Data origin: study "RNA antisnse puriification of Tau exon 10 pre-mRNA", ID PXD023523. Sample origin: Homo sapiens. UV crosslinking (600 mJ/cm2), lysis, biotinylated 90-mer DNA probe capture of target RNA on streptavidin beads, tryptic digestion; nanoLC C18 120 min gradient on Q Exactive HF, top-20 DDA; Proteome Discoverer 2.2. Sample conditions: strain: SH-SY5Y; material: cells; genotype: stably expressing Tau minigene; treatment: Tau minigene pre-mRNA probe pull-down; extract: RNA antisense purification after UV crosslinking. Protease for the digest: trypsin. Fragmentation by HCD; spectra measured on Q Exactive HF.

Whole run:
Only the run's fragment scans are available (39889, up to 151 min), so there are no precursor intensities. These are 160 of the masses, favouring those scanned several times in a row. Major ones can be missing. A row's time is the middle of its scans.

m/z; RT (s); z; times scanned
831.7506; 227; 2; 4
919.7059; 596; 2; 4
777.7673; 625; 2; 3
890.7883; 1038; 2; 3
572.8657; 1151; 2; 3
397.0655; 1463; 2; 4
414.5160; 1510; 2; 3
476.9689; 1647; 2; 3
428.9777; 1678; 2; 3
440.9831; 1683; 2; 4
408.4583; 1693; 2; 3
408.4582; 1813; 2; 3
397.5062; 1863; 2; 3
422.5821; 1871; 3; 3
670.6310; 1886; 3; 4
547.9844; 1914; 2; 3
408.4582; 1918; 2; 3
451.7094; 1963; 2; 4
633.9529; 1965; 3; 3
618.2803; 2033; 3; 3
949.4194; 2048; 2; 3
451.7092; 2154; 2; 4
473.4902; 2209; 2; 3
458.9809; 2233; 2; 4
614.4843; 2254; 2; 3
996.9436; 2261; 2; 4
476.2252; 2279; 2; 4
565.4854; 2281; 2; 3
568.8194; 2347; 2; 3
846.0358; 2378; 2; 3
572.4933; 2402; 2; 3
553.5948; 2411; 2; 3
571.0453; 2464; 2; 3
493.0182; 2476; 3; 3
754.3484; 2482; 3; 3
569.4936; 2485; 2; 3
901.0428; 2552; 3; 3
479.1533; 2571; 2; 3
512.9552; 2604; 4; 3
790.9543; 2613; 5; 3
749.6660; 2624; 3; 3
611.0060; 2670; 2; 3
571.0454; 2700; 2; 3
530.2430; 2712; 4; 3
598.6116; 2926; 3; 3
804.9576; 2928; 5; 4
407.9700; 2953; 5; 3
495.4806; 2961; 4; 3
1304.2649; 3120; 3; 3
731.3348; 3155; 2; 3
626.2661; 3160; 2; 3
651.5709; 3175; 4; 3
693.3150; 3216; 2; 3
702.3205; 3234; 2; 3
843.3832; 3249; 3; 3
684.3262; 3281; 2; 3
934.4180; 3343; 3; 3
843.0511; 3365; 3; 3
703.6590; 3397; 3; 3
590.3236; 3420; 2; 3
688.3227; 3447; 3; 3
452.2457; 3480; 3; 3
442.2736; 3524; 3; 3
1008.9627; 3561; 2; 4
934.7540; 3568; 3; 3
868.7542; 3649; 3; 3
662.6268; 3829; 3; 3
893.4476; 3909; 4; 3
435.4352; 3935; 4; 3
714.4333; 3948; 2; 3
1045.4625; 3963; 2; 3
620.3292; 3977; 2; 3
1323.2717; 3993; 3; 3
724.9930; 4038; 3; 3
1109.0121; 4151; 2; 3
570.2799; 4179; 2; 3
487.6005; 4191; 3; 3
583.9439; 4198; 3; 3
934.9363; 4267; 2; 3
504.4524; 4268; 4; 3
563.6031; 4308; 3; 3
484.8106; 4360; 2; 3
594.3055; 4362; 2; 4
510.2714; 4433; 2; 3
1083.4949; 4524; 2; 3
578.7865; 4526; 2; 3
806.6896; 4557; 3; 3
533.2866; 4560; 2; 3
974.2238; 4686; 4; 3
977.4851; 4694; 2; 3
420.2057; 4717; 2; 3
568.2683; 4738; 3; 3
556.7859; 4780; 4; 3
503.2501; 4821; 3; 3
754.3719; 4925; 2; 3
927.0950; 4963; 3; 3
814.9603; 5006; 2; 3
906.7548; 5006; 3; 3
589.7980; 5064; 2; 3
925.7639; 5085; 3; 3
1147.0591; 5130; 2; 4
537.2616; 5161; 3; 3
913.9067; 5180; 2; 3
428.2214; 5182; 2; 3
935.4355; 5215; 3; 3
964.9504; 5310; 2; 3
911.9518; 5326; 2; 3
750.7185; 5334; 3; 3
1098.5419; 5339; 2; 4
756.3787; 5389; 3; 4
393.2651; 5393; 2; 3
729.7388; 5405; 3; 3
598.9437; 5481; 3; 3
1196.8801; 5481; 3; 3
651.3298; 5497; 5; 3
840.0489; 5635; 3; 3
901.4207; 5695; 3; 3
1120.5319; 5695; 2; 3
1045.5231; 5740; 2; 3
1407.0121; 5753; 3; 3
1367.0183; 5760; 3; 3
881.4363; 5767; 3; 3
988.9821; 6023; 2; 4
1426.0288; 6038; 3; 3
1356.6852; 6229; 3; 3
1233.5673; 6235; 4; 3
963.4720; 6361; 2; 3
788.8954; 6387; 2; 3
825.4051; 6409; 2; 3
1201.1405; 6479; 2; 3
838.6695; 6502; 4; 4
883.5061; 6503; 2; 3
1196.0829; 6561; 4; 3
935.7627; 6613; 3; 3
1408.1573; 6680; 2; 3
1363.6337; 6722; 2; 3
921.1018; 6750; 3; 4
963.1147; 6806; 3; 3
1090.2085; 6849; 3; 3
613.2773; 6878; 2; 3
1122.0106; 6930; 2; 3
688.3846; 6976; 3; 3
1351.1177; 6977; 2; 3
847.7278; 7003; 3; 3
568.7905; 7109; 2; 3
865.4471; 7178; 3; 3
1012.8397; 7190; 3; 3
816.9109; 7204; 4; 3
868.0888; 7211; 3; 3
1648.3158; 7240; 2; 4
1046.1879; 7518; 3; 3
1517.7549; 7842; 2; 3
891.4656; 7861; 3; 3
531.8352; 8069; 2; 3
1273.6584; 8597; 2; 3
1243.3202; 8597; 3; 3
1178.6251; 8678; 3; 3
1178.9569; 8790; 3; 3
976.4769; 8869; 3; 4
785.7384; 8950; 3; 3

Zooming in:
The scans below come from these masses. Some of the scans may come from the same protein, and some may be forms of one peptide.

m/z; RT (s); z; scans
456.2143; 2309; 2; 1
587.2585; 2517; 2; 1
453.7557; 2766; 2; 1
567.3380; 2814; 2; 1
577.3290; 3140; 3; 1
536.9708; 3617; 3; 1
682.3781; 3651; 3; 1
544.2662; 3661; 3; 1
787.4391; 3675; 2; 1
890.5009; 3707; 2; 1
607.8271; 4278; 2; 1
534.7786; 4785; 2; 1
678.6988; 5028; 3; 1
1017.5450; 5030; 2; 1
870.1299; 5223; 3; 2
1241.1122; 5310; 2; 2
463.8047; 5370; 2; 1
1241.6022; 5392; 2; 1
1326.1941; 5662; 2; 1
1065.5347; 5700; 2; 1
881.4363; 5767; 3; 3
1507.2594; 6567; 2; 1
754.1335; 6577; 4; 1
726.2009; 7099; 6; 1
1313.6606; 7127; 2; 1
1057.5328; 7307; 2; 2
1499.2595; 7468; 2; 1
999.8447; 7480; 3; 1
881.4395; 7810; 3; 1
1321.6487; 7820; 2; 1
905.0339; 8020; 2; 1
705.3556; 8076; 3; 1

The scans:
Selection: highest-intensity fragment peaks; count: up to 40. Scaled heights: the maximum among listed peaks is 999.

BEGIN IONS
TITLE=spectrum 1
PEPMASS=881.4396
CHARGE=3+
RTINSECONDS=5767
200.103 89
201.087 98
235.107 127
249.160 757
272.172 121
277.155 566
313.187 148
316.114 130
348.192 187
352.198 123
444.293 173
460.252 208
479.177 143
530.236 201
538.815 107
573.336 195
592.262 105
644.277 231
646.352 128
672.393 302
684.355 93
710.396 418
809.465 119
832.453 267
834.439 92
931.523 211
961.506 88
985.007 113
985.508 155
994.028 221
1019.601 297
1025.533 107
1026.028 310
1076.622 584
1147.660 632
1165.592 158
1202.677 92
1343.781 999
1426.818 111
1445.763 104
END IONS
Top candidate: IYAEDPSNNFM[Oxidation]PVAGPLVHLSTPR isolated at M+1, 70%; or IYAEDPSN[Deamidated]NFM[Oxidation]PVAGPLVHLSTPR, 10%; or IYAEDPSNN[Deamidated]FM[Oxidation]PVAGPLVHLSTPR, 10%
Protein: Methylcrotonoyl-CoA carboxylase subunit alpha, mitochondrial (MCCC1, Q96RQ3)
Fragment assignments, taking the likeliest candidate: 201.09 internal-AE | 235.11 internal-YA | 249.16 a2 | 272.17 y2 | 277.16 b2 | 316.11 internal-AED | 348.19 b3 | 460.25 y4 | 479.18 internal-YAED | 538.82 y10++ | 573.34 y5 | 592.26 b5 | 672.39 y13++ | 710.40 y6 | 809.47 y7 | 1019.60 y9 | 1025.53 y19++ | 1026.03 y19++ isotope | 1076.62 y10 | 1147.66 y11 | 1343.78 y13 | 1426.82 y14-CH4SO

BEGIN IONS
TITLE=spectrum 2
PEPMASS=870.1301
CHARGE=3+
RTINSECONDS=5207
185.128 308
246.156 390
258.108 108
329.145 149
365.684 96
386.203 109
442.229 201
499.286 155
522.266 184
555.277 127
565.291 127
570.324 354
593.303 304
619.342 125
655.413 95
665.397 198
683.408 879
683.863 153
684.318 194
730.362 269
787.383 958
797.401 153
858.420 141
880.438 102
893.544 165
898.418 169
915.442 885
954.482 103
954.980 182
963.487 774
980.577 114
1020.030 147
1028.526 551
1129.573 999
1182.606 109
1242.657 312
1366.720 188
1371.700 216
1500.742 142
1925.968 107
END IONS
Top candidate: IAAGEKIPLSQEEITLQGHAFEAR, 99%
Protein: Methylcrotonoyl-CoA carboxylase subunit alpha, mitochondrial (MCCC1, Q96RQ3)
Fragment assignments: 185.13 b2 | 246.16 y2 | 258.11 internal-QE | 329.15 internal-AAGE | 365.68 y6++ | 386.20 internal-AGEK | 442.23 b5 | 522.27 y4 | 555.28 internal-PLSQE | 565.29 y10++ | 570.32 b6 | 593.30 y5 | 619.34 b12++ | 655.41 a7 | 665.40 b7-H2O | 683.41 b7 | 683.86 b13++ | 684.32 internal-PLSQEE | 730.36 y6 | 787.38 y7 | 858.42 y15++ | 893.54 b9 | 898.42 y8-NH3 | 915.44 y8 | 954.48 y17-H2O++ | 954.98 y17-NH3++ | 963.49 y17++ | 980.58 b10 | 1020.03 y18++ | 1028.53 y9 | 1129.57 y10 | 1242.66 y11 | 1366.72 b13 | 1371.70 y12 | 1500.74 y13 | 1925.97 y17

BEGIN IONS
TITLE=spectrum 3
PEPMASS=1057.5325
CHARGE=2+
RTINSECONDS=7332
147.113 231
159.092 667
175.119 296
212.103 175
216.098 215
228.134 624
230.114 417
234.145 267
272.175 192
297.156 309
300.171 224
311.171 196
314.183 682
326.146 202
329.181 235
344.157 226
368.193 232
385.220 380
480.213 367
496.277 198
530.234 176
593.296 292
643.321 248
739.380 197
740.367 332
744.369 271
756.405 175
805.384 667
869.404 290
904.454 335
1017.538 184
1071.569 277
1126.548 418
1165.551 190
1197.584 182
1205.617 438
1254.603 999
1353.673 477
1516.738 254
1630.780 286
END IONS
Top candidate: AAK[Carbamyl]AVNYVGAGTVEFIMDSK, 90%
Protein: Methylcrotonoyl-CoA carboxylase subunit alpha, mitochondrial (MCCC1, Q96RQ3)
Fragment assignments: 147.11 y1 | 212.10 internal-AGT-H2O | 228.13 internal-VGA | 230.11 internal-AGT | 234.15 y2 | 297.16 b3-NH3 | 314.18 b3 | 329.18 internal-AGTV | 368.19 b4-NH3 | 385.22 b4 | 480.21 y4 | 593.30 y5 | 740.37 y6 | 744.37 b7-NH3 | 869.40 y7 | 1126.55 y10 | 1197.58 y11 | 1254.60 y12 | 1353.67 y13 | 1516.74 y14 | 1630.78 y15

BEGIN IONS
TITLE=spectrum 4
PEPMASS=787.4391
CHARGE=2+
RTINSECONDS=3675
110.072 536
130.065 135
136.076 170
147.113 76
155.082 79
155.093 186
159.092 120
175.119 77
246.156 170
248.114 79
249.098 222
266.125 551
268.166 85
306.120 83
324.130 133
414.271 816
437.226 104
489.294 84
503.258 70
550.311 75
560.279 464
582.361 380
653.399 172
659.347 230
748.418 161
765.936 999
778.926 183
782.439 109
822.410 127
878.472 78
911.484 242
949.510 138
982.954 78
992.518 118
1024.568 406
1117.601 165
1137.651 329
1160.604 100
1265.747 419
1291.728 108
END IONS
Top candidate: HQK[Carbamyl]IIEEAPAPGIK, 90%
Protein: Methylcrotonoyl-CoA carboxylase subunit alpha, mitochondrial (MCCC1, Q96RQ3)
Fragment assignments: 110.07 imm H | 147.11 y1 | 155.08 internal-PG | 248.11 b2-H2O | 249.10 b2-NH3 | 266.13 b2 | 268.17 internal-PGI | 414.27 y4 | 437.23 b3 | 550.31 b4 | 582.36 y6 | 653.40 y7 | 778.93 parent-NH3++ | 782.44 y8 | 911.48 y9 | 992.52 b8 | 1024.57 y10 | 1137.65 y11 | 1160.60 b10 | 1291.73 y12-NH3

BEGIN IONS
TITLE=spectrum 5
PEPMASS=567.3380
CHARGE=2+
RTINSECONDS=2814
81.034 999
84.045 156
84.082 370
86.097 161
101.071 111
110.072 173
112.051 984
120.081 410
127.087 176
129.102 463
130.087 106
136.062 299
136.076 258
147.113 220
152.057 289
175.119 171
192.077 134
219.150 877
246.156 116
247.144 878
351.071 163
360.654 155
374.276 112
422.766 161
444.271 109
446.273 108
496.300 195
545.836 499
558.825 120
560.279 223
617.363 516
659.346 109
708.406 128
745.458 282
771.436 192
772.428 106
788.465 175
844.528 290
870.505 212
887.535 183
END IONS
Top candidate: VFVK[Carbamyl]AGDKVK, 90%
Protein: Methylcrotonoyl-CoA carboxylase subunit alpha, mitochondrial (MCCC1, Q96RQ3)
Fragment assignments: 84.08 imm K-NH3 | 120.08 imm F | 129.10 y1-H2O | 130.09 y1-NH3 | 147.11 y1 | 219.15 a2 | 247.14 b2 | 374.28 y3 | 444.27 y8++ | 558.83 parent-NH3++ | 617.36 y6 | 771.44 y7-NH3 | 788.47 y7 | 870.51 y8-NH3 | 887.54 y8

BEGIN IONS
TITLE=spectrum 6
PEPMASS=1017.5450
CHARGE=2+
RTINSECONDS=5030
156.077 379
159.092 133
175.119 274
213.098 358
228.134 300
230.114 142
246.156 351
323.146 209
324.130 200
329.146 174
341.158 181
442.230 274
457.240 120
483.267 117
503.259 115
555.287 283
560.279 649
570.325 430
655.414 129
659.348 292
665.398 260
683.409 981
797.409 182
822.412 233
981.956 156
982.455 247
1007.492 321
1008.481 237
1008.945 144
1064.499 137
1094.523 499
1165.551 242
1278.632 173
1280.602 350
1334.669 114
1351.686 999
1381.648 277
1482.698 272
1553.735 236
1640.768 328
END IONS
Against scan 2, this peptide measures about 574.29 Da lighter. Recurring here: that scan's b5, b6 and b7. Moved by the same mass: that scan's y8 to 341.16 (y3 here), y10 to 555.29 (y5 here), y12 to 797.41 (y7 here), y17 to 1351.69 (y12 here).
Top candidate: IAAGEKIPLSQEEITLQGH, 90%
Protein: Methylcrotonoyl-CoA carboxylase subunit alpha, mitochondrial (MCCC1, Q96RQ3)
Fragment assignments: 156.08 y1 | 213.10 y2 | 323.15 y3-H2O | 324.13 y3-NH3 | 329.15 internal-AAGE | 341.16 y3 | 442.23 b5 | 555.29 y5 | 570.33 b6 | 655.41 a7 | 665.40 b7-H2O | 683.41 b7 | 797.41 y7 | 1334.67 y12-NH3 | 1351.69 y12

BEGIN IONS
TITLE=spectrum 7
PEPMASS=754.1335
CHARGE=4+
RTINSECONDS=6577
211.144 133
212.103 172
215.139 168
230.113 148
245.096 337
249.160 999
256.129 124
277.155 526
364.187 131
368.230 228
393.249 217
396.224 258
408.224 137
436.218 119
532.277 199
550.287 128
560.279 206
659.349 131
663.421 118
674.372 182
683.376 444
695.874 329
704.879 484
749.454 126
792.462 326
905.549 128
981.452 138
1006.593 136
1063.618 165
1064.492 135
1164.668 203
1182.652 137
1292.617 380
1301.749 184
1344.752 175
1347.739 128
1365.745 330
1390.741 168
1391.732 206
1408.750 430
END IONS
Top candidate: YLSSVSSQETQGGPLAPM[Oxidation]TGTIEK[Carbamyl]VFVK, 35%
Protein: Methylcrotonoyl-CoA carboxylase subunit alpha, mitochondrial (MCCC1, Q96RQ3), if the peptide is right
Fragment assignments: 211.14 internal-PL | 212.10 internal-GGP | 215.14 internal-TI | 230.11 internal-TQ | 245.10 internal-PM[Oxidation] | 249.16 a2 | 277.16 b2 | 364.19 b3 | 393.25 y3 | 532.28 b5-H2O | 550.29 b5 | 663.42 y5 | 695.87 y12-H2O++ | 704.88 y12++ | 792.46 y6 | 905.55 y7 | 981.45 b9 | 1006.59 y8 | 1063.62 y9 | 1064.49 b10-H2O | 1164.67 y10 | 1344.75 y12-CH4SO | 1390.74 y12-H2O | 1391.73 y12-NH3 | 1408.75 y12

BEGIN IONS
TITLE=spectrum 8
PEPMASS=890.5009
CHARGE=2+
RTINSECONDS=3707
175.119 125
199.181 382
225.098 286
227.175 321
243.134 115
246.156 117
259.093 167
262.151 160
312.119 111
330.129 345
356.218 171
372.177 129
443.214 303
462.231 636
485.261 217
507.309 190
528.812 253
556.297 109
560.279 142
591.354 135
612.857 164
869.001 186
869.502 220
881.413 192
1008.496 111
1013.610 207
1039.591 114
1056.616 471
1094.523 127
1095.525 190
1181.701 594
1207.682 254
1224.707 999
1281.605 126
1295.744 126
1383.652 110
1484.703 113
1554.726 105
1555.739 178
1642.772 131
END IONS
Top candidate: IIEEAPAPGIK[Carbamyl]SEVRK, 30%
Protein: Methylcrotonoyl-CoA carboxylase subunit alpha, mitochondrial (MCCC1, Q96RQ3), if the peptide is right
Fragment assignments: 199.18 a2 | 227.18 b2 | 312.12 internal-EEA-H2O | 330.13 internal-EEA | 356.22 b3 | 372.18 internal-IEE | 443.21 internal-IEEA | 485.26 b4 | 528.81 y9++ | 556.30 b5 | 612.86 y11++ | 1039.59 y9-NH3 | 1056.62 y9 | 1207.68 y11-NH3 | 1224.71 y11 | 1295.74 y12

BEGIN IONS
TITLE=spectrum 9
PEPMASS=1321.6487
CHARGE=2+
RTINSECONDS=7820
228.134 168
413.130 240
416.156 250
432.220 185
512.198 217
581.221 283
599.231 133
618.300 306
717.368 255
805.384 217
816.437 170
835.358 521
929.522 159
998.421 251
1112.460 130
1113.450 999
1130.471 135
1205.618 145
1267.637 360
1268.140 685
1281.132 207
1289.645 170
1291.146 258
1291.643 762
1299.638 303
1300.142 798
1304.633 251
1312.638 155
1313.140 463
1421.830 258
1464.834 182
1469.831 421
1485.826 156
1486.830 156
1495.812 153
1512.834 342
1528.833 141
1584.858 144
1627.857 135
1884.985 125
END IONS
Top candidate: QGDEVSVHYDPMIAK[Carbamyl]LVVWAADR, 30%
Protein: Methylcrotonoyl-CoA carboxylase subunit alpha, mitochondrial (MCCC1, Q96RQ3), if the peptide is right
Fragment assignments: 413.13 b4-NH3 | 416.16 internal-HYD | 432.22 y4 | 512.20 b5-NH3 | 599.23 b6-NH3 | 618.30 y5 | 717.37 y6 | 816.44 y7 | 835.36 b8-NH3 | 929.52 y8 | 998.42 b9-NH3 | 1112.46 b10-H2O | 1113.45 b10-NH3 | 1130.47 b10 | 1312.64 parent-H2O++ | 1313.14 parent-NH3++ | 1495.81 y13-NH3 | 1512.83 y13 | 1627.86 y14

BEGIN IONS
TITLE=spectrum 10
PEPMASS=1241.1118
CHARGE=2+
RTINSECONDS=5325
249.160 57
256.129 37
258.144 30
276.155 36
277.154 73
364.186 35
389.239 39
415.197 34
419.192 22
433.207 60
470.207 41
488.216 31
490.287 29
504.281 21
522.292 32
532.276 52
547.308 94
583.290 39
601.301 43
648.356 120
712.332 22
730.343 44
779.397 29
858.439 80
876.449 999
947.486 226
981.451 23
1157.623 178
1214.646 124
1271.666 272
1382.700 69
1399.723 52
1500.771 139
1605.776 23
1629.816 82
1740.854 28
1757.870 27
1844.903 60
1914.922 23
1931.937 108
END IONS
Top candidate: YLSSVSSQETQGGPLAPMTGTIEK, 99%
Protein: Methylcrotonoyl-CoA carboxylase subunit alpha, mitochondrial (MCCC1, Q96RQ3)
Fragment assignments: 249.16 a2 | 258.14 y2-H2O | 276.16 y2 | 277.15 b2 | 364.19 b3 | 389.24 y3 | 433.21 b4-H2O | 488.22 internal-PMTGT | 490.29 y4 | 532.28 b5-H2O | 547.31 y5 | 601.30 internal-PMTGTI | 648.36 y6 | 779.40 y7 | 858.44 y8-H2O | 876.45 y8 | 947.49 y9 | 981.45 b9 | 1157.62 y11 | 1214.65 y12 | 1271.67 y13 | 1382.70 y14-NH3 | 1399.72 y14 | 1500.77 y15 | 1605.78 b16 | 1629.82 y16 | 1740.85 y17-NH3 | 1757.87 y17 | 1844.90 y18 | 1914.92 y19-NH3 | 1931.94 y19

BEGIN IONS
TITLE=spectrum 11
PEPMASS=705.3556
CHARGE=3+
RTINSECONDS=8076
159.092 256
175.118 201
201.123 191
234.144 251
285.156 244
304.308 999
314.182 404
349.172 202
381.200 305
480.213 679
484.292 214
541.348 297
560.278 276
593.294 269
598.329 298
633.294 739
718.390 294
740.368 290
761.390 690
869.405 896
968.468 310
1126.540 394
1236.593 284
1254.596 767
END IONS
Same neutral mass as scan 3, in a different charge state, but 12 min later. Shared peaks include that scan's b3, y2, y4, y5, y6, y7, y10 and y12.
Top candidate: AAK[Carbamyl]AVNYVGAGTVEFIMDSK, 85%; or [Carbamyl]-AAKAVNYVGAGTVEFIMDSK, 5%
The peaks do not settle the modification site.
Protein: Methylcrotonoyl-CoA carboxylase subunit alpha, mitochondrial (MCCC1, Q96RQ3)
Fragment assignments, taking the likeliest candidate: 201.12 internal-TV | 234.14 y2 | 285.16 internal-AVN | 314.18 b3 | 349.17 y3 | 381.20 b7++ | 480.21 y4 | 484.29 b5 | 593.29 y5 | 598.33 b6 | 740.37 y6 | 761.39 b7 | 869.41 y7 | 968.47 y8 | 1126.54 y10 | 1236.59 y12-H2O | 1254.60 y12

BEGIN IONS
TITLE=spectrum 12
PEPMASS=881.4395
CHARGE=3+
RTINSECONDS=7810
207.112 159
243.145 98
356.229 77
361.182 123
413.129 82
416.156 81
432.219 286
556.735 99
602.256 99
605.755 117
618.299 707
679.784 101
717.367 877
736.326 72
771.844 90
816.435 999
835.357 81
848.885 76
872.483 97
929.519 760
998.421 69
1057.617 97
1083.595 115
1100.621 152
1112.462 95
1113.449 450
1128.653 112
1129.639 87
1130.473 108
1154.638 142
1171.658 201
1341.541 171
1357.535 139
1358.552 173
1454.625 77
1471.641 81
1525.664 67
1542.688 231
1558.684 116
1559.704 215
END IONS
Top candidate: QGDEVSVHYDPMIAK[Carbamyl]LVVWAADR, 40%
Protein: Methylcrotonoyl-CoA carboxylase subunit alpha, mitochondrial (MCCC1, Q96RQ3), if the peptide is right
Fragment assignments: 243.15 internal-AK[Carbamyl] | 356.23 internal-IAK[Carbamyl] | 361.18 y3 | 413.13 b4-NH3 | 416.16 internal-HYD | 432.22 y4 | 556.74 b10-H2O++ | 605.76 b11-NH3++ | 618.30 y5 | 679.78 b12++ | 717.37 y6 | 736.33 b13++ | 771.84 b14++ | 816.44 y7 | 835.36 b8-NH3 | 848.89 b15-NH3++ | 929.52 y8 | 998.42 b9-NH3 | 1083.60 y9-NH3 | 1100.62 y9 | 1112.46 b10-H2O | 1113.45 b10-NH3 | 1130.47 b10 | 1154.64 y10-NH3 | 1171.66 y10 | 1341.54 b12-NH3 | 1454.63 b13-NH3 | 1471.64 b13 | 1525.66 b14-NH3 | 1542.69 b14

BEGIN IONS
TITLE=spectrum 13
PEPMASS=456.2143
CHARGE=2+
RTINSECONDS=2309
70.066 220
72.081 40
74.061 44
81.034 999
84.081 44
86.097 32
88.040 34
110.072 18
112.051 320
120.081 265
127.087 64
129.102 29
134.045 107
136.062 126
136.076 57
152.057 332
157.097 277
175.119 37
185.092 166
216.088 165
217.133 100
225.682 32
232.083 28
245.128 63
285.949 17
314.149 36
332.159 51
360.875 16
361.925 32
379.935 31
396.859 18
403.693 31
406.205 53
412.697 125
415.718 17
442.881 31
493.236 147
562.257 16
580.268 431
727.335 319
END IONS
Top candidate: SPFSSSSGR, 99%
Protein: Methylcrotonoyl-CoA carboxylase subunit alpha, mitochondrial (MCCC1, Q96RQ3)
Fragment assignments: 70.07 imm P | 120.08 imm F | 157.10 a2 | 175.12 y1 | 185.09 b2 | 217.13 internal-PF-CO | 245.13 internal-PF | 314.15 b3-H2O | 332.16 b3 | 403.69 y8-H2O++ | 406.21 y4 | 412.70 y8++ | 493.24 y5 | 562.26 y6-H2O | 580.27 y6 | 727.34 y7

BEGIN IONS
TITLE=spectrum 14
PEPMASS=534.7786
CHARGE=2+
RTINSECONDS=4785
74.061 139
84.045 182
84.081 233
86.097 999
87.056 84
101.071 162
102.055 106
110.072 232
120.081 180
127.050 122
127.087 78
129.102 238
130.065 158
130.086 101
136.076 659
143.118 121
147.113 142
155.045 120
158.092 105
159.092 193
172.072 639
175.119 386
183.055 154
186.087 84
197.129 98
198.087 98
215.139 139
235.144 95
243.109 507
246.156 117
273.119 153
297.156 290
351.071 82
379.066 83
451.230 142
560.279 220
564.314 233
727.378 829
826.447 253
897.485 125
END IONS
Top candidate: GNAVYLFER, 99%
Protein: Methylcrotonoyl-CoA carboxylase subunit alpha, mitochondrial (MCCC1, Q96RQ3)
Fragment assignments: 84.05 imm E-H2O | 86.10 imm L/I | 87.06 imm N | 102.06 imm E | 120.08 imm F | 136.08 imm Y | 155.05 b2-NH3 | 158.09 y1-NH3 | 172.07 b2 | 175.12 y1 | 186.09 internal-NA | 243.11 b3 | 451.23 y3 | 564.31 y4 | 727.38 y5 | 826.45 y6 | 897.49 y7

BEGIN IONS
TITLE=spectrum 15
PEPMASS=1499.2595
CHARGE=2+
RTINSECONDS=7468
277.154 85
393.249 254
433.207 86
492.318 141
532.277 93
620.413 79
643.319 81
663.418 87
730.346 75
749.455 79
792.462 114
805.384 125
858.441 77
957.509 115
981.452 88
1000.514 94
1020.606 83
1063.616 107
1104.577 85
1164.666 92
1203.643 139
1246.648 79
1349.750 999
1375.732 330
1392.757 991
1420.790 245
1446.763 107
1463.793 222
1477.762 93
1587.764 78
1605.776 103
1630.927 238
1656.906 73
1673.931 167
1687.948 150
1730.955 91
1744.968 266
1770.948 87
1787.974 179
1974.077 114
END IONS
Top candidate: YLSSVSSQETQGGPLAPMTGTIEK[Carbamyl]VFVK, 40%
Protein: Methylcrotonoyl-CoA carboxylase subunit alpha, mitochondrial (MCCC1, Q96RQ3), if the peptide is right
Fragment assignments: 277.15 b2 | 393.25 y3 | 433.21 b4-H2O | 492.32 y4 | 532.28 b5-H2O | 663.42 y5 | 792.46 y6 | 981.45 b9 | 1063.62 y9 | 1164.67 y10 | 1375.73 y12-NH3 | 1392.76 y12 | 1446.76 y13-NH3 | 1463.79 y13 | 1587.76 b16-H2O | 1605.78 b16 | 1656.91 y15-NH3 | 1673.93 y15 | 1730.96 y16 | 1770.95 y17-NH3 | 1787.97 y17

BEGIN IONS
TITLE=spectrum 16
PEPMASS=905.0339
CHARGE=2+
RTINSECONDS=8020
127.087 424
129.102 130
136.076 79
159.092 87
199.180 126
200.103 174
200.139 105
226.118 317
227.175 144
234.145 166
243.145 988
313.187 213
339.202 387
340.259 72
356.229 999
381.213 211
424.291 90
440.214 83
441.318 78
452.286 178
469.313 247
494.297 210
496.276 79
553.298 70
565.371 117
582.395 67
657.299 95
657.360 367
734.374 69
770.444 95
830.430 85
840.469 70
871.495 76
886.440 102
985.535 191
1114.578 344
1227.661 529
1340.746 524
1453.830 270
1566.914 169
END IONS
Top candidate: AK[Carbamyl]LIILENTIYLFSK, 90%
Protein: Methylcrotonoyl-CoA carboxylase subunit alpha, mitochondrial (MCCC1, Q96RQ3)
Fragment assignments: 129.10 y1-H2O | 136.08 imm Y | 199.18 internal-LI-CO | 226.12 b2-NH3 | 227.18 internal-LI | 234.15 y2 | 243.15 b2 | 339.20 b3-NH3 | 340.26 internal-LII | 356.23 b3 | 381.21 y3 | 441.32 a4 | 452.29 b4-NH3 | 469.31 b4 | 494.30 y4 | 565.37 b5-NH3 | 582.40 b5 | 657.36 y5 | 770.44 y6 | 871.50 y7 | 985.54 y8 | 1114.58 y9 | 1227.66 y10 | 1340.75 y11 | 1453.83 y12 | 1566.91 y13

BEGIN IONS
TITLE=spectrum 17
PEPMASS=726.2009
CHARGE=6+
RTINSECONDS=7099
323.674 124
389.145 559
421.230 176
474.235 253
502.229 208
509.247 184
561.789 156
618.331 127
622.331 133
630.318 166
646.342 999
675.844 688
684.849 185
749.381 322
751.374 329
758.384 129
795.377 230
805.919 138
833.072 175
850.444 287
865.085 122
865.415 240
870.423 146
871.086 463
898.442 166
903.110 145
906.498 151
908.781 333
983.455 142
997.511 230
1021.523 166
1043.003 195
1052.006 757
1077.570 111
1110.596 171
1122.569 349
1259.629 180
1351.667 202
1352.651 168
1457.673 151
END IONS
Top candidate: QYNIVGLHTNIDFLLNLSGHPEFEAGNVHTDFIPQHHK, 90%
Protein: Methylcrotonoyl-CoA carboxylase subunit alpha, mitochondrial (MCCC1, Q96RQ3)
Fragment assignments: 323.67 y5++ | 389.15 b3-NH3 | 421.23 y3 | 502.23 b4-NH3 | 561.79 y9++ | 618.33 b5 | 630.32 y10++ | 646.34 y5 | 675.84 b12-H2O++ | 684.85 b12++ | 749.38 b13-H2O++ | 758.38 b13++ | 795.38 y21+++ | 805.92 b14-H2O++ | 833.07 y22+++ | 871.09 y23+++ | 906.50 y7 | 908.78 y24+++ | 1021.52 y8 | 1043.00 y18-H2O++ | 1052.01 y18++ | 1122.57 y9 | 1259.63 y10 | 1351.67 b12-NH3

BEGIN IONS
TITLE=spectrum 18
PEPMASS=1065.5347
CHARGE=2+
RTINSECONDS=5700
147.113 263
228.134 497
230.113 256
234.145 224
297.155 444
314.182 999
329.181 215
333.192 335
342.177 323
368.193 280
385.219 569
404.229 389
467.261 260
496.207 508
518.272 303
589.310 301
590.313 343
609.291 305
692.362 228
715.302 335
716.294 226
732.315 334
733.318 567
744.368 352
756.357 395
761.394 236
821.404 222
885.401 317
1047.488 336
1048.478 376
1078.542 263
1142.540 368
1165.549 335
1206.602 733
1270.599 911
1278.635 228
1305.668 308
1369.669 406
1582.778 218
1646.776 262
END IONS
Compared with scan 3, this peptide measures about 16.00 Da heavier. The peaks in common include that scan's b3, b4, y1 and y2. Moved by the same mass: that scan's y4 to 496.21, y5 to 609.29, y6 to 756.36, y7 to 885.40, y10 to 1142.54.
Top candidate: AAK[Carbamyl]AVNYVGAGTVEFIM[Oxidation]DSK, 90%
Protein: Methylcrotonoyl-CoA carboxylase subunit alpha, mitochondrial (MCCC1, Q96RQ3)
Fragment assignments: 147.11 y1 | 228.13 internal-VGA | 230.11 internal-AGT | 234.15 y2 | 297.16 b3-NH3 | 314.18 b3 | 329.18 internal-AGTV | 368.19 b4-NH3 | 385.22 b4 | 467.26 b5-NH3 | 496.21 y4 | 609.29 y5 | 692.36 y6-CH4SO | 744.37 b7-NH3 | 756.36 y6 | 761.39 b7 | 821.40 y7-CH4SO | 885.40 y7 | 1078.54 y10-CH4SO | 1142.54 y10 | 1206.60 y12-CH4SO | 1270.60 y12 | 1305.67 y13-CH4SO | 1369.67 y13 | 1582.78 y15-CH4SO | 1646.78 y15

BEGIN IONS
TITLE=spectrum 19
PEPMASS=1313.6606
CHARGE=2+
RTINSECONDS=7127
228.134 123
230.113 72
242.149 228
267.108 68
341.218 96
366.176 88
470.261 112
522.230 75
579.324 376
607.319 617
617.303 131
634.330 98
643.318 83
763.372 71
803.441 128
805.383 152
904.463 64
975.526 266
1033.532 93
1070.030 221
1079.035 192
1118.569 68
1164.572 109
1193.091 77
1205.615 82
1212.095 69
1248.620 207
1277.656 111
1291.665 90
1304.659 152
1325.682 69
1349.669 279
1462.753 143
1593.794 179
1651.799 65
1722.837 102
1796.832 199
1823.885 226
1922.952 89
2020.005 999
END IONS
Top candidate: LQVEHPVTEMITGTDLVEW[Dioxidation]QLR, 85%
Protein: Methylcrotonoyl-CoA carboxylase subunit alpha, mitochondrial (MCCC1, Q96RQ3)
Fragment assignments: 228.13 internal-QV | 242.15 b2 | 267.11 internal-EH | 341.22 b3 | 366.18 internal-VEH | 470.26 b4 | 579.32 a5 | 607.32 b5 | 617.30 y4-NH3 | 634.33 y4 | 763.37 y5 | 803.44 b7 | 975.53 y7 | 1033.53 b9 | 1070.03 y18-H2O++ | 1079.04 y18++ | 1164.57 b10 | 1193.09 y20++ | 1248.62 y10 | 1277.66 b11 | 1304.66 parent-H2O++ | 1349.67 y11 | 1462.75 y12 | 1593.79 y13 | 1651.80 b15 | 1722.84 y14 | 1823.89 y15 | 1922.95 y16 | 2020.01 y17

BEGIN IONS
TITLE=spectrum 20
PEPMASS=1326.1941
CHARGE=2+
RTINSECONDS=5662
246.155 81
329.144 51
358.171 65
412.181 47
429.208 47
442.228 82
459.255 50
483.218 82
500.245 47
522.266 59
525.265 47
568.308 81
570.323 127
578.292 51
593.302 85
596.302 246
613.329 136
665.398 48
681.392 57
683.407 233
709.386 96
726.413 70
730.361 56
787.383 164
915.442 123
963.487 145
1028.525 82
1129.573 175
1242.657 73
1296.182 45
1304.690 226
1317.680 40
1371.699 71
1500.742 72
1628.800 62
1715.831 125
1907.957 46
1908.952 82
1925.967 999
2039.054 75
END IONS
Against scan 2, the neutral mass is about 43.01 Da heavier. The peaks in common include that scan's y8, y9, y10, y11, y12, y13, y17 and y17++. Moved by the same mass: scan 2's b6 to 613.33, b7 to 726.41.
Top candidate: IAAGEK[Carbamyl]IPLSQEEITLQGHAFEAR, 90%
Protein: Methylcrotonoyl-CoA carboxylase subunit alpha, mitochondrial (MCCC1, Q96RQ3)
Fragment assignments: 246.16 y2 | 329.14 internal-AAGE | 358.17 y3-NH3 | 429.21 internal-AGEK[Carbamyl] | 442.23 b5 | 522.27 y4 | 593.30 y5 | 596.30 b6-NH3 | 613.33 b6 | 709.39 b7-NH3 | 726.41 b7 | 730.36 y6 | 787.38 y7 | 915.44 y8 | 963.49 y17++ | 1028.53 y9 | 1129.57 y10 | 1242.66 y11 | 1317.68 parent-NH3++ | 1371.70 y12 | 1500.74 y13 | 1628.80 y14 | 1715.83 y15 | 1907.96 y17-H2O | 1908.95 y17-NH3 | 1925.97 y17 | 2039.05 y18

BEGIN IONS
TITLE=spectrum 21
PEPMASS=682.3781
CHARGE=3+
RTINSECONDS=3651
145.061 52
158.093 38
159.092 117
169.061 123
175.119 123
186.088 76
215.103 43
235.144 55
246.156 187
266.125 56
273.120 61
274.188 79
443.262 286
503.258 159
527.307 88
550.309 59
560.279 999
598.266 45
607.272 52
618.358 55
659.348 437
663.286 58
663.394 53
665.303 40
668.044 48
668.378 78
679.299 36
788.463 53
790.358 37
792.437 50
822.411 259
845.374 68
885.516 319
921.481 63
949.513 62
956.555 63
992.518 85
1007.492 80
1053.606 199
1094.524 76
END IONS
Against scan 4, this peptide measures about 471.25 Da heavier. Shared peaks include that scan's b2, b4 and b8. Shifted by that mass: scan 4's y1 to 618.36 (y5 here), y4 to 885.52 (y8 here), y6 to 1053.61 (y10 here).
Top candidate: HQK[Carbamyl]IIEEAPAPGIKSEVR, 90%
Protein: Methylcrotonoyl-CoA carboxylase subunit alpha, mitochondrial (MCCC1, Q96RQ3)
Fragment assignments: 158.09 y1-NH3 | 175.12 y1 | 266.13 b2 | 274.19 y2 | 443.26 y8++ | 527.31 y10++ | 550.31 b4 | 618.36 y5 | 663.39 b5 | 788.46 y7 | 792.44 b6 | 885.52 y8 | 921.48 b7 | 956.56 y9 | 992.52 b8 | 1053.61 y10

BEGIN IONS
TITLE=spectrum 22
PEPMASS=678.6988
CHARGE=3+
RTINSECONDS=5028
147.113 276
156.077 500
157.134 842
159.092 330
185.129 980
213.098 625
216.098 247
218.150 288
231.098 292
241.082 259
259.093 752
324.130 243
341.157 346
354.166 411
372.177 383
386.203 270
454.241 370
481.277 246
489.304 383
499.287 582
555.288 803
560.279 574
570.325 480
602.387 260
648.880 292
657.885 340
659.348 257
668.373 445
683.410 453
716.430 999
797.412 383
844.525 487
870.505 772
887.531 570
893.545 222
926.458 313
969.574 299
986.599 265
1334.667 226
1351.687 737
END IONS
Same neutral mass as scan 6, in a different charge state and at about the same time. Recurring here: scan 6's b6, b7, y1, y2, y3, y5, y7 and y12.
Top candidate: IAAGEKIPLSQEEITLQGH, 99%
Protein: Methylcrotonoyl-CoA carboxylase subunit alpha, mitochondrial (MCCC1, Q96RQ3)
Fragment assignments: 156.08 y1 | 157.13 a2 | 185.13 b2 | 213.10 y2 | 216.10 internal-SQ | 231.10 internal-EE-CO | 241.08 internal-EE-H2O | 259.09 internal-EE | 324.13 y3-NH3 | 341.16 y3 | 354.17 internal-EEI-H2O | 372.18 internal-EEI | 386.20 internal-AGEK | 454.24 y4 | 555.29 y5 | 570.33 b6 | 668.37 y6 | 683.41 b7 | 797.41 y7 | 893.55 b9 | 926.46 y8 | 1334.67 y12-NH3 | 1351.69 y12

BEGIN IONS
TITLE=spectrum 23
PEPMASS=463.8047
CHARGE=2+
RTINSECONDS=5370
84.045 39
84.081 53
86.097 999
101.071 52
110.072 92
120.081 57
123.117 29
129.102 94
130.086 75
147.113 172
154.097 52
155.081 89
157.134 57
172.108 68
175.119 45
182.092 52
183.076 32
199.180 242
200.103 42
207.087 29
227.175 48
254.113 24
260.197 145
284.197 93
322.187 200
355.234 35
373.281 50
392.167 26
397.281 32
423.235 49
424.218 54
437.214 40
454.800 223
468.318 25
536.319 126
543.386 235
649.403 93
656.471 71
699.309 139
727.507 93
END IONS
Top candidate: QAALGLILK, 99%
Protein: Methylcrotonoyl-CoA carboxylase subunit alpha, mitochondrial (MCCC1, Q96RQ3)
Fragment assignments: 84.05 imm Q-NH3 | 84.08 imm K-NH3 | 86.10 imm L/I | 101.07 a1 | 129.10 y1-H2O | 130.09 y1-NH3 | 147.11 y1 | 172.11 a2 | 182.09 b2-H2O | 183.08 b2-NH3 | 199.18 internal-LI-CO | 200.10 b2 | 227.18 internal-LI | 254.11 b3-NH3 | 260.20 y2 | 284.20 internal-LGL | 355.23 internal-ALGL | 373.28 y3 | 397.28 internal-LGLI | 423.24 b5-H2O | 424.22 b5-NH3 | 454.80 parent-H2O++ | 536.32 b6-H2O | 543.39 y5 | 649.40 b7-H2O | 656.47 y6 | 727.51 y7

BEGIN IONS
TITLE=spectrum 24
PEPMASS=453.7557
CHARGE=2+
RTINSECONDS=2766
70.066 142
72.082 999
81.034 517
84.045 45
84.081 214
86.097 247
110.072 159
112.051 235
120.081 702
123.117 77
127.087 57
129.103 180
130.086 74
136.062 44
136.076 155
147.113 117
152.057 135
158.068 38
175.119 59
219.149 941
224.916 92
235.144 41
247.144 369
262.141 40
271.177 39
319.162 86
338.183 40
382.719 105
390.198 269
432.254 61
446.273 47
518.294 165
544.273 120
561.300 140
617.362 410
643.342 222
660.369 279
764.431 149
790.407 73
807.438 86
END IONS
Against scan 5, the neutral mass is about 227.16 Da lighter. Recurring here: that scan's b2 and y1. Shifted by that mass: scan 5's y6 to 390.20 (y4 here), y7 to 561.30 (y5 here), y8 to 660.37 (y6 here).
Top candidate: VFVK[Carbamyl]AGDK, 90%
Protein: Methylcrotonoyl-CoA carboxylase subunit alpha, mitochondrial (MCCC1, Q96RQ3)
Fragment assignments: 72.08 imm V | 84.08 imm K-NH3 | 120.08 imm F | 129.10 y1-H2O | 130.09 y1-NH3 | 147.11 y1 | 219.15 a2 | 247.14 b2 | 262.14 y2 | 271.18 internal-VK[Carbamyl] | 319.16 y3 | 390.20 y4 | 544.27 y5-NH3 | 561.30 y5 | 643.34 y6-NH3 | 660.37 y6 | 790.41 y7-NH3 | 807.44 y7

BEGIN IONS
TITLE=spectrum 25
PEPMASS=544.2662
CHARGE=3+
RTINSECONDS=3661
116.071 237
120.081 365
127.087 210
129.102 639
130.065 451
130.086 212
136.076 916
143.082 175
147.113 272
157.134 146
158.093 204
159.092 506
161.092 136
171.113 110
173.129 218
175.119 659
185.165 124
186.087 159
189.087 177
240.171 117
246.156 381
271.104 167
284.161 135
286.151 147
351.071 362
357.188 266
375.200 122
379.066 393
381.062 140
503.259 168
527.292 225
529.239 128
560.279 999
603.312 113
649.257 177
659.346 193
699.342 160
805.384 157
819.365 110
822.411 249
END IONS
Top candidate: DGKNNVAIAVTYNHD, 80%
Protein: Methylcrotonoyl-CoA carboxylase subunit alpha, mitochondrial (MCCC1, Q96RQ3), if the peptide is right
Fragment assignments: 136.08 imm Y | 271.10 y2 | 529.24 b5 | 649.26 y5 | 699.34 b7 | 819.37 y7

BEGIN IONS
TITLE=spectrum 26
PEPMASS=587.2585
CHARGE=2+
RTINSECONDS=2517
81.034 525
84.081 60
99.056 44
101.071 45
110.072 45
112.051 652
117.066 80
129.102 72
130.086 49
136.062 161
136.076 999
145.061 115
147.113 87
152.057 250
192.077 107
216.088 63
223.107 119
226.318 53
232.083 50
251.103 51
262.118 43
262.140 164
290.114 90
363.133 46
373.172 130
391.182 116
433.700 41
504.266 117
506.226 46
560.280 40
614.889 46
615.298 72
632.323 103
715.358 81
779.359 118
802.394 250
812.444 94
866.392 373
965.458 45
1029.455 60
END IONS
Top candidate: GSYSM[Oxidation]QIEDK, 99%
Protein: Methylcrotonoyl-CoA carboxylase subunit alpha, mitochondrial (MCCC1, Q96RQ3)
Fragment assignments: 84.08 imm K-NH3 | 101.07 imm Q | 117.07 a2 | 129.10 y1-H2O | 130.09 y1-NH3 | 136.08 imm Y | 145.06 b2 | 147.11 y1 | 223.11 internal-SY-CO | 251.10 internal-SY | 262.14 y2 | 290.11 b3-H2O | 363.13 internal-SM[Oxidation]Q | 373.17 y3-H2O | 391.18 y3 | 433.70 y7++ | 504.27 y4 | 506.23 y8-H2O++ | 615.30 y5-NH3 | 632.32 y5 | 715.36 y6-CH4SO | 779.36 y6 | 802.39 y7-CH4SO | 866.39 y7 | 965.46 y8-CH4SO | 1029.46 y8

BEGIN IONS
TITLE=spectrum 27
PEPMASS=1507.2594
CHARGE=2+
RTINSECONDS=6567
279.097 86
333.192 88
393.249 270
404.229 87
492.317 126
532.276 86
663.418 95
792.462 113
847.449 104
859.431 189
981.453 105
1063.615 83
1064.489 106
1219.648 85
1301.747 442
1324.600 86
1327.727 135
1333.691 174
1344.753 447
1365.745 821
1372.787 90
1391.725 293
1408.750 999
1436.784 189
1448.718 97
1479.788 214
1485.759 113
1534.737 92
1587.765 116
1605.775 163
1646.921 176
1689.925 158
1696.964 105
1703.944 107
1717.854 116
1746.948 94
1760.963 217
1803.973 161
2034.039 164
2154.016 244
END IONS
Top candidate: YLSSVSSQETQGGPLAPM[Oxidation]TGTIEK[Carbamyl]VFVK, 40%
Protein: Methylcrotonoyl-CoA carboxylase subunit alpha, mitochondrial (MCCC1, Q96RQ3), if the peptide is right
Fragment assignments: 393.25 y3 | 492.32 y4 | 532.28 b5-H2O | 663.42 y5 | 792.46 y6 | 981.45 b9 | 1063.62 y9 | 1064.49 b10-H2O | 1324.60 b13 | 1344.75 y12-CH4SO | 1391.73 y12-NH3 | 1408.75 y12 | 1479.79 y13 | 1534.74 b15 | 1587.77 b16-H2O | 1605.78 b16 | 1689.93 y15 | 1746.95 y16 | 1803.97 y17

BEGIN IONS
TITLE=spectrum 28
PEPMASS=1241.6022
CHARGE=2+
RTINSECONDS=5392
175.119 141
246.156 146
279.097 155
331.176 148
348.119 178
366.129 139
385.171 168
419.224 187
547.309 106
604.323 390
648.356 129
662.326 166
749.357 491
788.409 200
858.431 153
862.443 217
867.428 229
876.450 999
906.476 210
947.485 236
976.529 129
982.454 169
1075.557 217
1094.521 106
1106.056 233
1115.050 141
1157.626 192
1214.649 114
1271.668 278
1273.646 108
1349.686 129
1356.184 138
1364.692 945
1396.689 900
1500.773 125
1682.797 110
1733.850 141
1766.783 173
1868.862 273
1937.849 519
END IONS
Compared with scan 10, this peptide measures about 0.98 Da heavier. Recurring here: that scan's y5, y6, y8, y9, y11, y12, y13 and y15.
Top candidate: YLSSVSSQ[Deamidated]ETQGGPLAPMTGTIEK, 70%; or YLSSVSSQETQGGPLAPMTGTIEK isolated at M+1, 5%
Deamidation and a 13C precursor both add about 1 Da.
Protein: Methylcrotonoyl-CoA carboxylase subunit alpha, mitochondrial (MCCC1, Q96RQ3), if the peptide is right
Fragment assignments, taking the likeliest candidate: 547.31 y5 | 648.36 y6 | 876.45 y8 | 947.49 y9 | 1094.52 y22-H2O++ | 1157.63 y11 | 1214.65 y12 | 1271.67 y13 | 1500.77 y15

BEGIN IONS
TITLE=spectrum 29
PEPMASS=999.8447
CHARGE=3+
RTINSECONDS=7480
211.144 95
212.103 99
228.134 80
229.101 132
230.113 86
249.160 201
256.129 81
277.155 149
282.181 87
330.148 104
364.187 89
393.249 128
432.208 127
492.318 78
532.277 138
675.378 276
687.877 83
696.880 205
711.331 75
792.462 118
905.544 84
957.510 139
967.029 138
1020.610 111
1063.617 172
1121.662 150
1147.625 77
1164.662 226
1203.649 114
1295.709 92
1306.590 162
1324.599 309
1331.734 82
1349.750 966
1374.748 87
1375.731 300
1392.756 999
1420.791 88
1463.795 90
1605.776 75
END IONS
Top candidate: YLSSVSSQETQGGPLAPMTGTIEK[Carbamyl]VFVK, 40%
Protein: Methylcrotonoyl-CoA carboxylase subunit alpha, mitochondrial (MCCC1, Q96RQ3), if the peptide is right
Fragment assignments: 211.14 internal-PL | 212.10 internal-GGP | 229.10 internal-PM | 230.11 internal-TQ | 249.16 a2 | 277.16 b2 | 282.18 internal-PLA | 330.15 internal-PMT | 364.19 b3 | 393.25 y3 | 492.32 y4 | 532.28 b5-H2O | 687.88 y12-H2O++ | 696.88 y12++ | 792.46 y6 | 905.54 y7 | 1063.62 y9 | 1147.63 y10-NH3 | 1164.66 y10 | 1295.71 y11 | 1306.59 b13-H2O | 1324.60 b13 | 1374.75 y12-H2O | 1375.73 y12-NH3 | 1392.76 y12 | 1463.80 y13 | 1605.78 b16

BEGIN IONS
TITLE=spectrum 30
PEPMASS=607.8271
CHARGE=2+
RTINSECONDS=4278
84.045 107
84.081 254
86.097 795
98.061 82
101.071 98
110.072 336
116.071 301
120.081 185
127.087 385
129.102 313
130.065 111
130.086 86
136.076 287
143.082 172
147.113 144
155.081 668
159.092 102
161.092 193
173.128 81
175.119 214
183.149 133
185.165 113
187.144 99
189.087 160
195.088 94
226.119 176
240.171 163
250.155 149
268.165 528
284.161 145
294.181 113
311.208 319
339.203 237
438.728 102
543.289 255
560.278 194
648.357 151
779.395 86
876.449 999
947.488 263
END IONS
Relative to scan 10, the neutral mass is about 1266.57 Da lighter. The peaks in common include that scan's y6, y7, y8 and y9. Moved by the same mass: scan 10's b16 to 339.20 (b4 here).
Top candidate: GPLAPMTGTIEK, 99%
Protein: Methylcrotonoyl-CoA carboxylase subunit alpha, mitochondrial (MCCC1, Q96RQ3)
Fragment assignments: 84.05 imm E-H2O | 84.08 imm K-NH3 | 86.10 imm L/I | 127.09 a2 | 129.10 y1-H2O | 130.09 y1-NH3 | 147.11 y1 | 155.08 b2 | 240.17 a3 | 250.16 b3-H2O | 268.17 b3 | 311.21 a4 | 339.20 b4 | 438.73 y8++ | 648.36 y6 | 779.40 y7 | 876.45 y8 | 947.49 y9

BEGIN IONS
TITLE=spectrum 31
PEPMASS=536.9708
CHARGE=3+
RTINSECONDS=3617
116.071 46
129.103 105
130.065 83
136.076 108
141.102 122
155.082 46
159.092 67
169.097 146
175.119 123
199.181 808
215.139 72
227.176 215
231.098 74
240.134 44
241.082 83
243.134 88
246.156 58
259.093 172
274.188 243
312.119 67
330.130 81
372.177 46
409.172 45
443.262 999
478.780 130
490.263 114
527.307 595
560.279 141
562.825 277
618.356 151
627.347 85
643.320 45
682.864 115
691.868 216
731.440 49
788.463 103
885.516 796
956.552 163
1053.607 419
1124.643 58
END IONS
Compared with scan 21, this peptide measures about 436.22 Da lighter. Recurring here: that scan's y2, y5, y7, y8, y8++, y9, y10 and y10++. Moved by the same mass: scan 21's b5 to 227.18 (b2 here).
Top candidate: IIEEAPAPGIKSEVR, 99%
Protein: Methylcrotonoyl-CoA carboxylase subunit alpha, mitochondrial (MCCC1, Q96RQ3)
Fragment assignments: 141.10 internal-AP-CO | 155.08 internal-PG | 169.10 internal-AP | 175.12 y1 | 199.18 a2 | 215.14 internal-IE-CO | 227.18 b2 | 231.10 internal-EE-CO | 240.13 internal-APA | 241.08 internal-EE-H2O | 243.13 internal-IE | 259.09 internal-EE | 274.19 y2 | 312.12 internal-EEA-H2O | 330.13 internal-EEA | 372.18 internal-IEE | 443.26 y8++ | 478.78 y9++ | 490.26 y4 | 527.31 y10++ | 562.83 y11++ | 618.36 y5 | 627.35 y12++ | 682.86 y13-H2O++ | 691.87 y13++ | 731.44 y6 | 788.46 y7 | 885.52 y8 | 956.55 y9 | 1053.61 y10 | 1124.64 y11

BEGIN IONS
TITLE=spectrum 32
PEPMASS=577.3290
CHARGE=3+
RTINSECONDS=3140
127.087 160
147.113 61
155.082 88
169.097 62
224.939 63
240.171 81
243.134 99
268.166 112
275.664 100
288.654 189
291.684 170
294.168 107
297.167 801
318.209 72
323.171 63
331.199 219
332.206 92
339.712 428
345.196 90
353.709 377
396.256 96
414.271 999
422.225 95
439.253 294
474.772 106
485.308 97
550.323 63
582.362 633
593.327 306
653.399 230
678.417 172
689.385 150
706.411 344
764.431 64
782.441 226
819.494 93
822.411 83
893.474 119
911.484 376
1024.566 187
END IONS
Against scan 4, the neutral mass is about 156.10 Da heavier. Recurring here: that scan's y1, y4, y6, y7, y8, y9 and y10. Shifted by that mass: that scan's b2 to 422.23 (b3 here), b3 to 593.33 (b4 here), b4 to 706.41 (b5 here).
Top candidate: RHQK[Carbamyl]IIEEAPAPGIK, 90%
Protein: Methylcrotonoyl-CoA carboxylase subunit alpha, mitochondrial (MCCC1, Q96RQ3)
Fragment assignments: 127.09 internal-PG-CO | 147.11 y1 | 155.08 internal-PG | 169.10 internal-AP | 243.13 internal-IE | 268.17 internal-PGI | 288.65 b4-NH3++ | 291.68 y6++ | 294.17 b2 | 297.17 b4++ | 323.17 internal-PAPG | 345.20 b5-NH3++ | 353.71 b5++ | 414.27 y4 | 422.23 b3 | 474.77 b7++ | 485.31 y5 | 582.36 y6 | 593.33 b4 | 653.40 y7 | 678.42 a5 | 689.39 b5-NH3 | 706.41 b5 | 764.43 y8-H2O | 782.44 y8 | 819.49 b6 | 893.47 y9-H2O | 911.48 y9 | 1024.57 y10

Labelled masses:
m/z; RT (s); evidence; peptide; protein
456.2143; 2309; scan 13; SPFSSSSGR; MCCC1
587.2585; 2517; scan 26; GSYSM[Oxidation]QIEDK; MCCC1
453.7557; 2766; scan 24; VFVK[Carbamyl]AGDK; MCCC1
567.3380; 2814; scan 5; VFVK[Carbamyl]AGDKVK; MCCC1
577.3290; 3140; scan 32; RHQK[Carbamyl]IIEEAPAPGIK; MCCC1
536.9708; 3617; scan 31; IIEEAPAPGIKSEVR; MCCC1
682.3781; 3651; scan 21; HQK[Carbamyl]IIEEAPAPGIKSEVR; MCCC1
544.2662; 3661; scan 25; DGKNNVAIAVTYNHD (uncertain); MCCC1, if the peptide is right
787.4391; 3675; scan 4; HQK[Carbamyl]IIEEAPAPGIK; MCCC1
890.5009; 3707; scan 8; IIEEAPAPGIK[Carbamyl]SEVRK (only a guess); MCCC1, if the peptide is right
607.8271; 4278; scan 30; GPLAPMTGTIEK; MCCC1
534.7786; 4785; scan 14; GNAVYLFER; MCCC1
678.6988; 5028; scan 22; IAAGEKIPLSQEEITLQGH; MCCC1
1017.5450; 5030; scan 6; IAAGEKIPLSQEEITLQGH; MCCC1
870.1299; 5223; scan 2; IAAGEKIPLSQEEITLQGHAFEAR; MCCC1
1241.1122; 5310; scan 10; YLSSVSSQETQGGPLAPMTGTIEK; MCCC1
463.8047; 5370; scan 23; QAALGLILK; MCCC1
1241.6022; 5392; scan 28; YLSSVSSQ[Deamidated]ETQGGPLAPMTGTIEK (uncertain); MCCC1, if the peptide is right
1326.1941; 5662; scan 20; IAAGEK[Carbamyl]IPLSQEEITLQGHAFEAR; MCCC1
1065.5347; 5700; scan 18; AAK[Carbamyl]AVNYVGAGTVEFIM[Oxidation]DSK; MCCC1
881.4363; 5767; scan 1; IYAEDPSNNFM[Oxidation]PVAGPLVHLSTPR isolated at M+1 (modification uncertain); MCCC1
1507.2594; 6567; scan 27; YLSSVSSQETQGGPLAPM[Oxidation]TGTIEK[Carbamyl]VFVK (only a guess); MCCC1, if the peptide is right
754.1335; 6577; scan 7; YLSSVSSQETQGGPLAPM[Oxidation]TGTIEK[Carbamyl]VFVK (only a guess); MCCC1, if the peptide is right
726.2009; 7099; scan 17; QYNIVGLHTNIDFLLNLSGHPEFEAGNVHTDFIPQHHK; MCCC1
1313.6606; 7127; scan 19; LQVEHPVTEMITGTDLVEW[Dioxidation]QLR; MCCC1
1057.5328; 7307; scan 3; AAK[Carbamyl]AVNYVGAGTVEFIMDSK; MCCC1
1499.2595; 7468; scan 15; YLSSVSSQETQGGPLAPMTGTIEK[Carbamyl]VFVK (only a guess); MCCC1, if the peptide is right
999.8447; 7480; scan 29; YLSSVSSQETQGGPLAPMTGTIEK[Carbamyl]VFVK (only a guess); MCCC1, if the peptide is right
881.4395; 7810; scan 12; QGDEVSVHYDPMIAK[Carbamyl]LVVWAADR (only a guess); MCCC1, if the peptide is right
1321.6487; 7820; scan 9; QGDEVSVHYDPMIAK[Carbamyl]LVVWAADR (only a guess); MCCC1, if the peptide is right
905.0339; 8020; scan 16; AK[Carbamyl]LIILENTIYLFSK; MCCC1
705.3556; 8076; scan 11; AAK[Carbamyl]AVNYVGAGTVEFIMDSK (site uncertain); MCCC1

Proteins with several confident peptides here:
- Scans 1, 2, 3, 4, 5, 6, 10, 11, 13, 14, 16, 17, 18, 19, 20, 21, 22, 23, 24, 26, 30, 31 and 32: 19 peptides of Methylcrotonoyl-CoA carboxylase subunit alpha, mitochondrial (MCCC1, Q96RQ3). These scans cover residues 266-274, 281-299, 309-328, 340-409, 457-494, 510-518, 535-543, 572-581, 609-623 and 636-669 of its 725 residues. Scans 7, 8, 9, 12, 15, 25, 27, 28 and 29 may belong here too.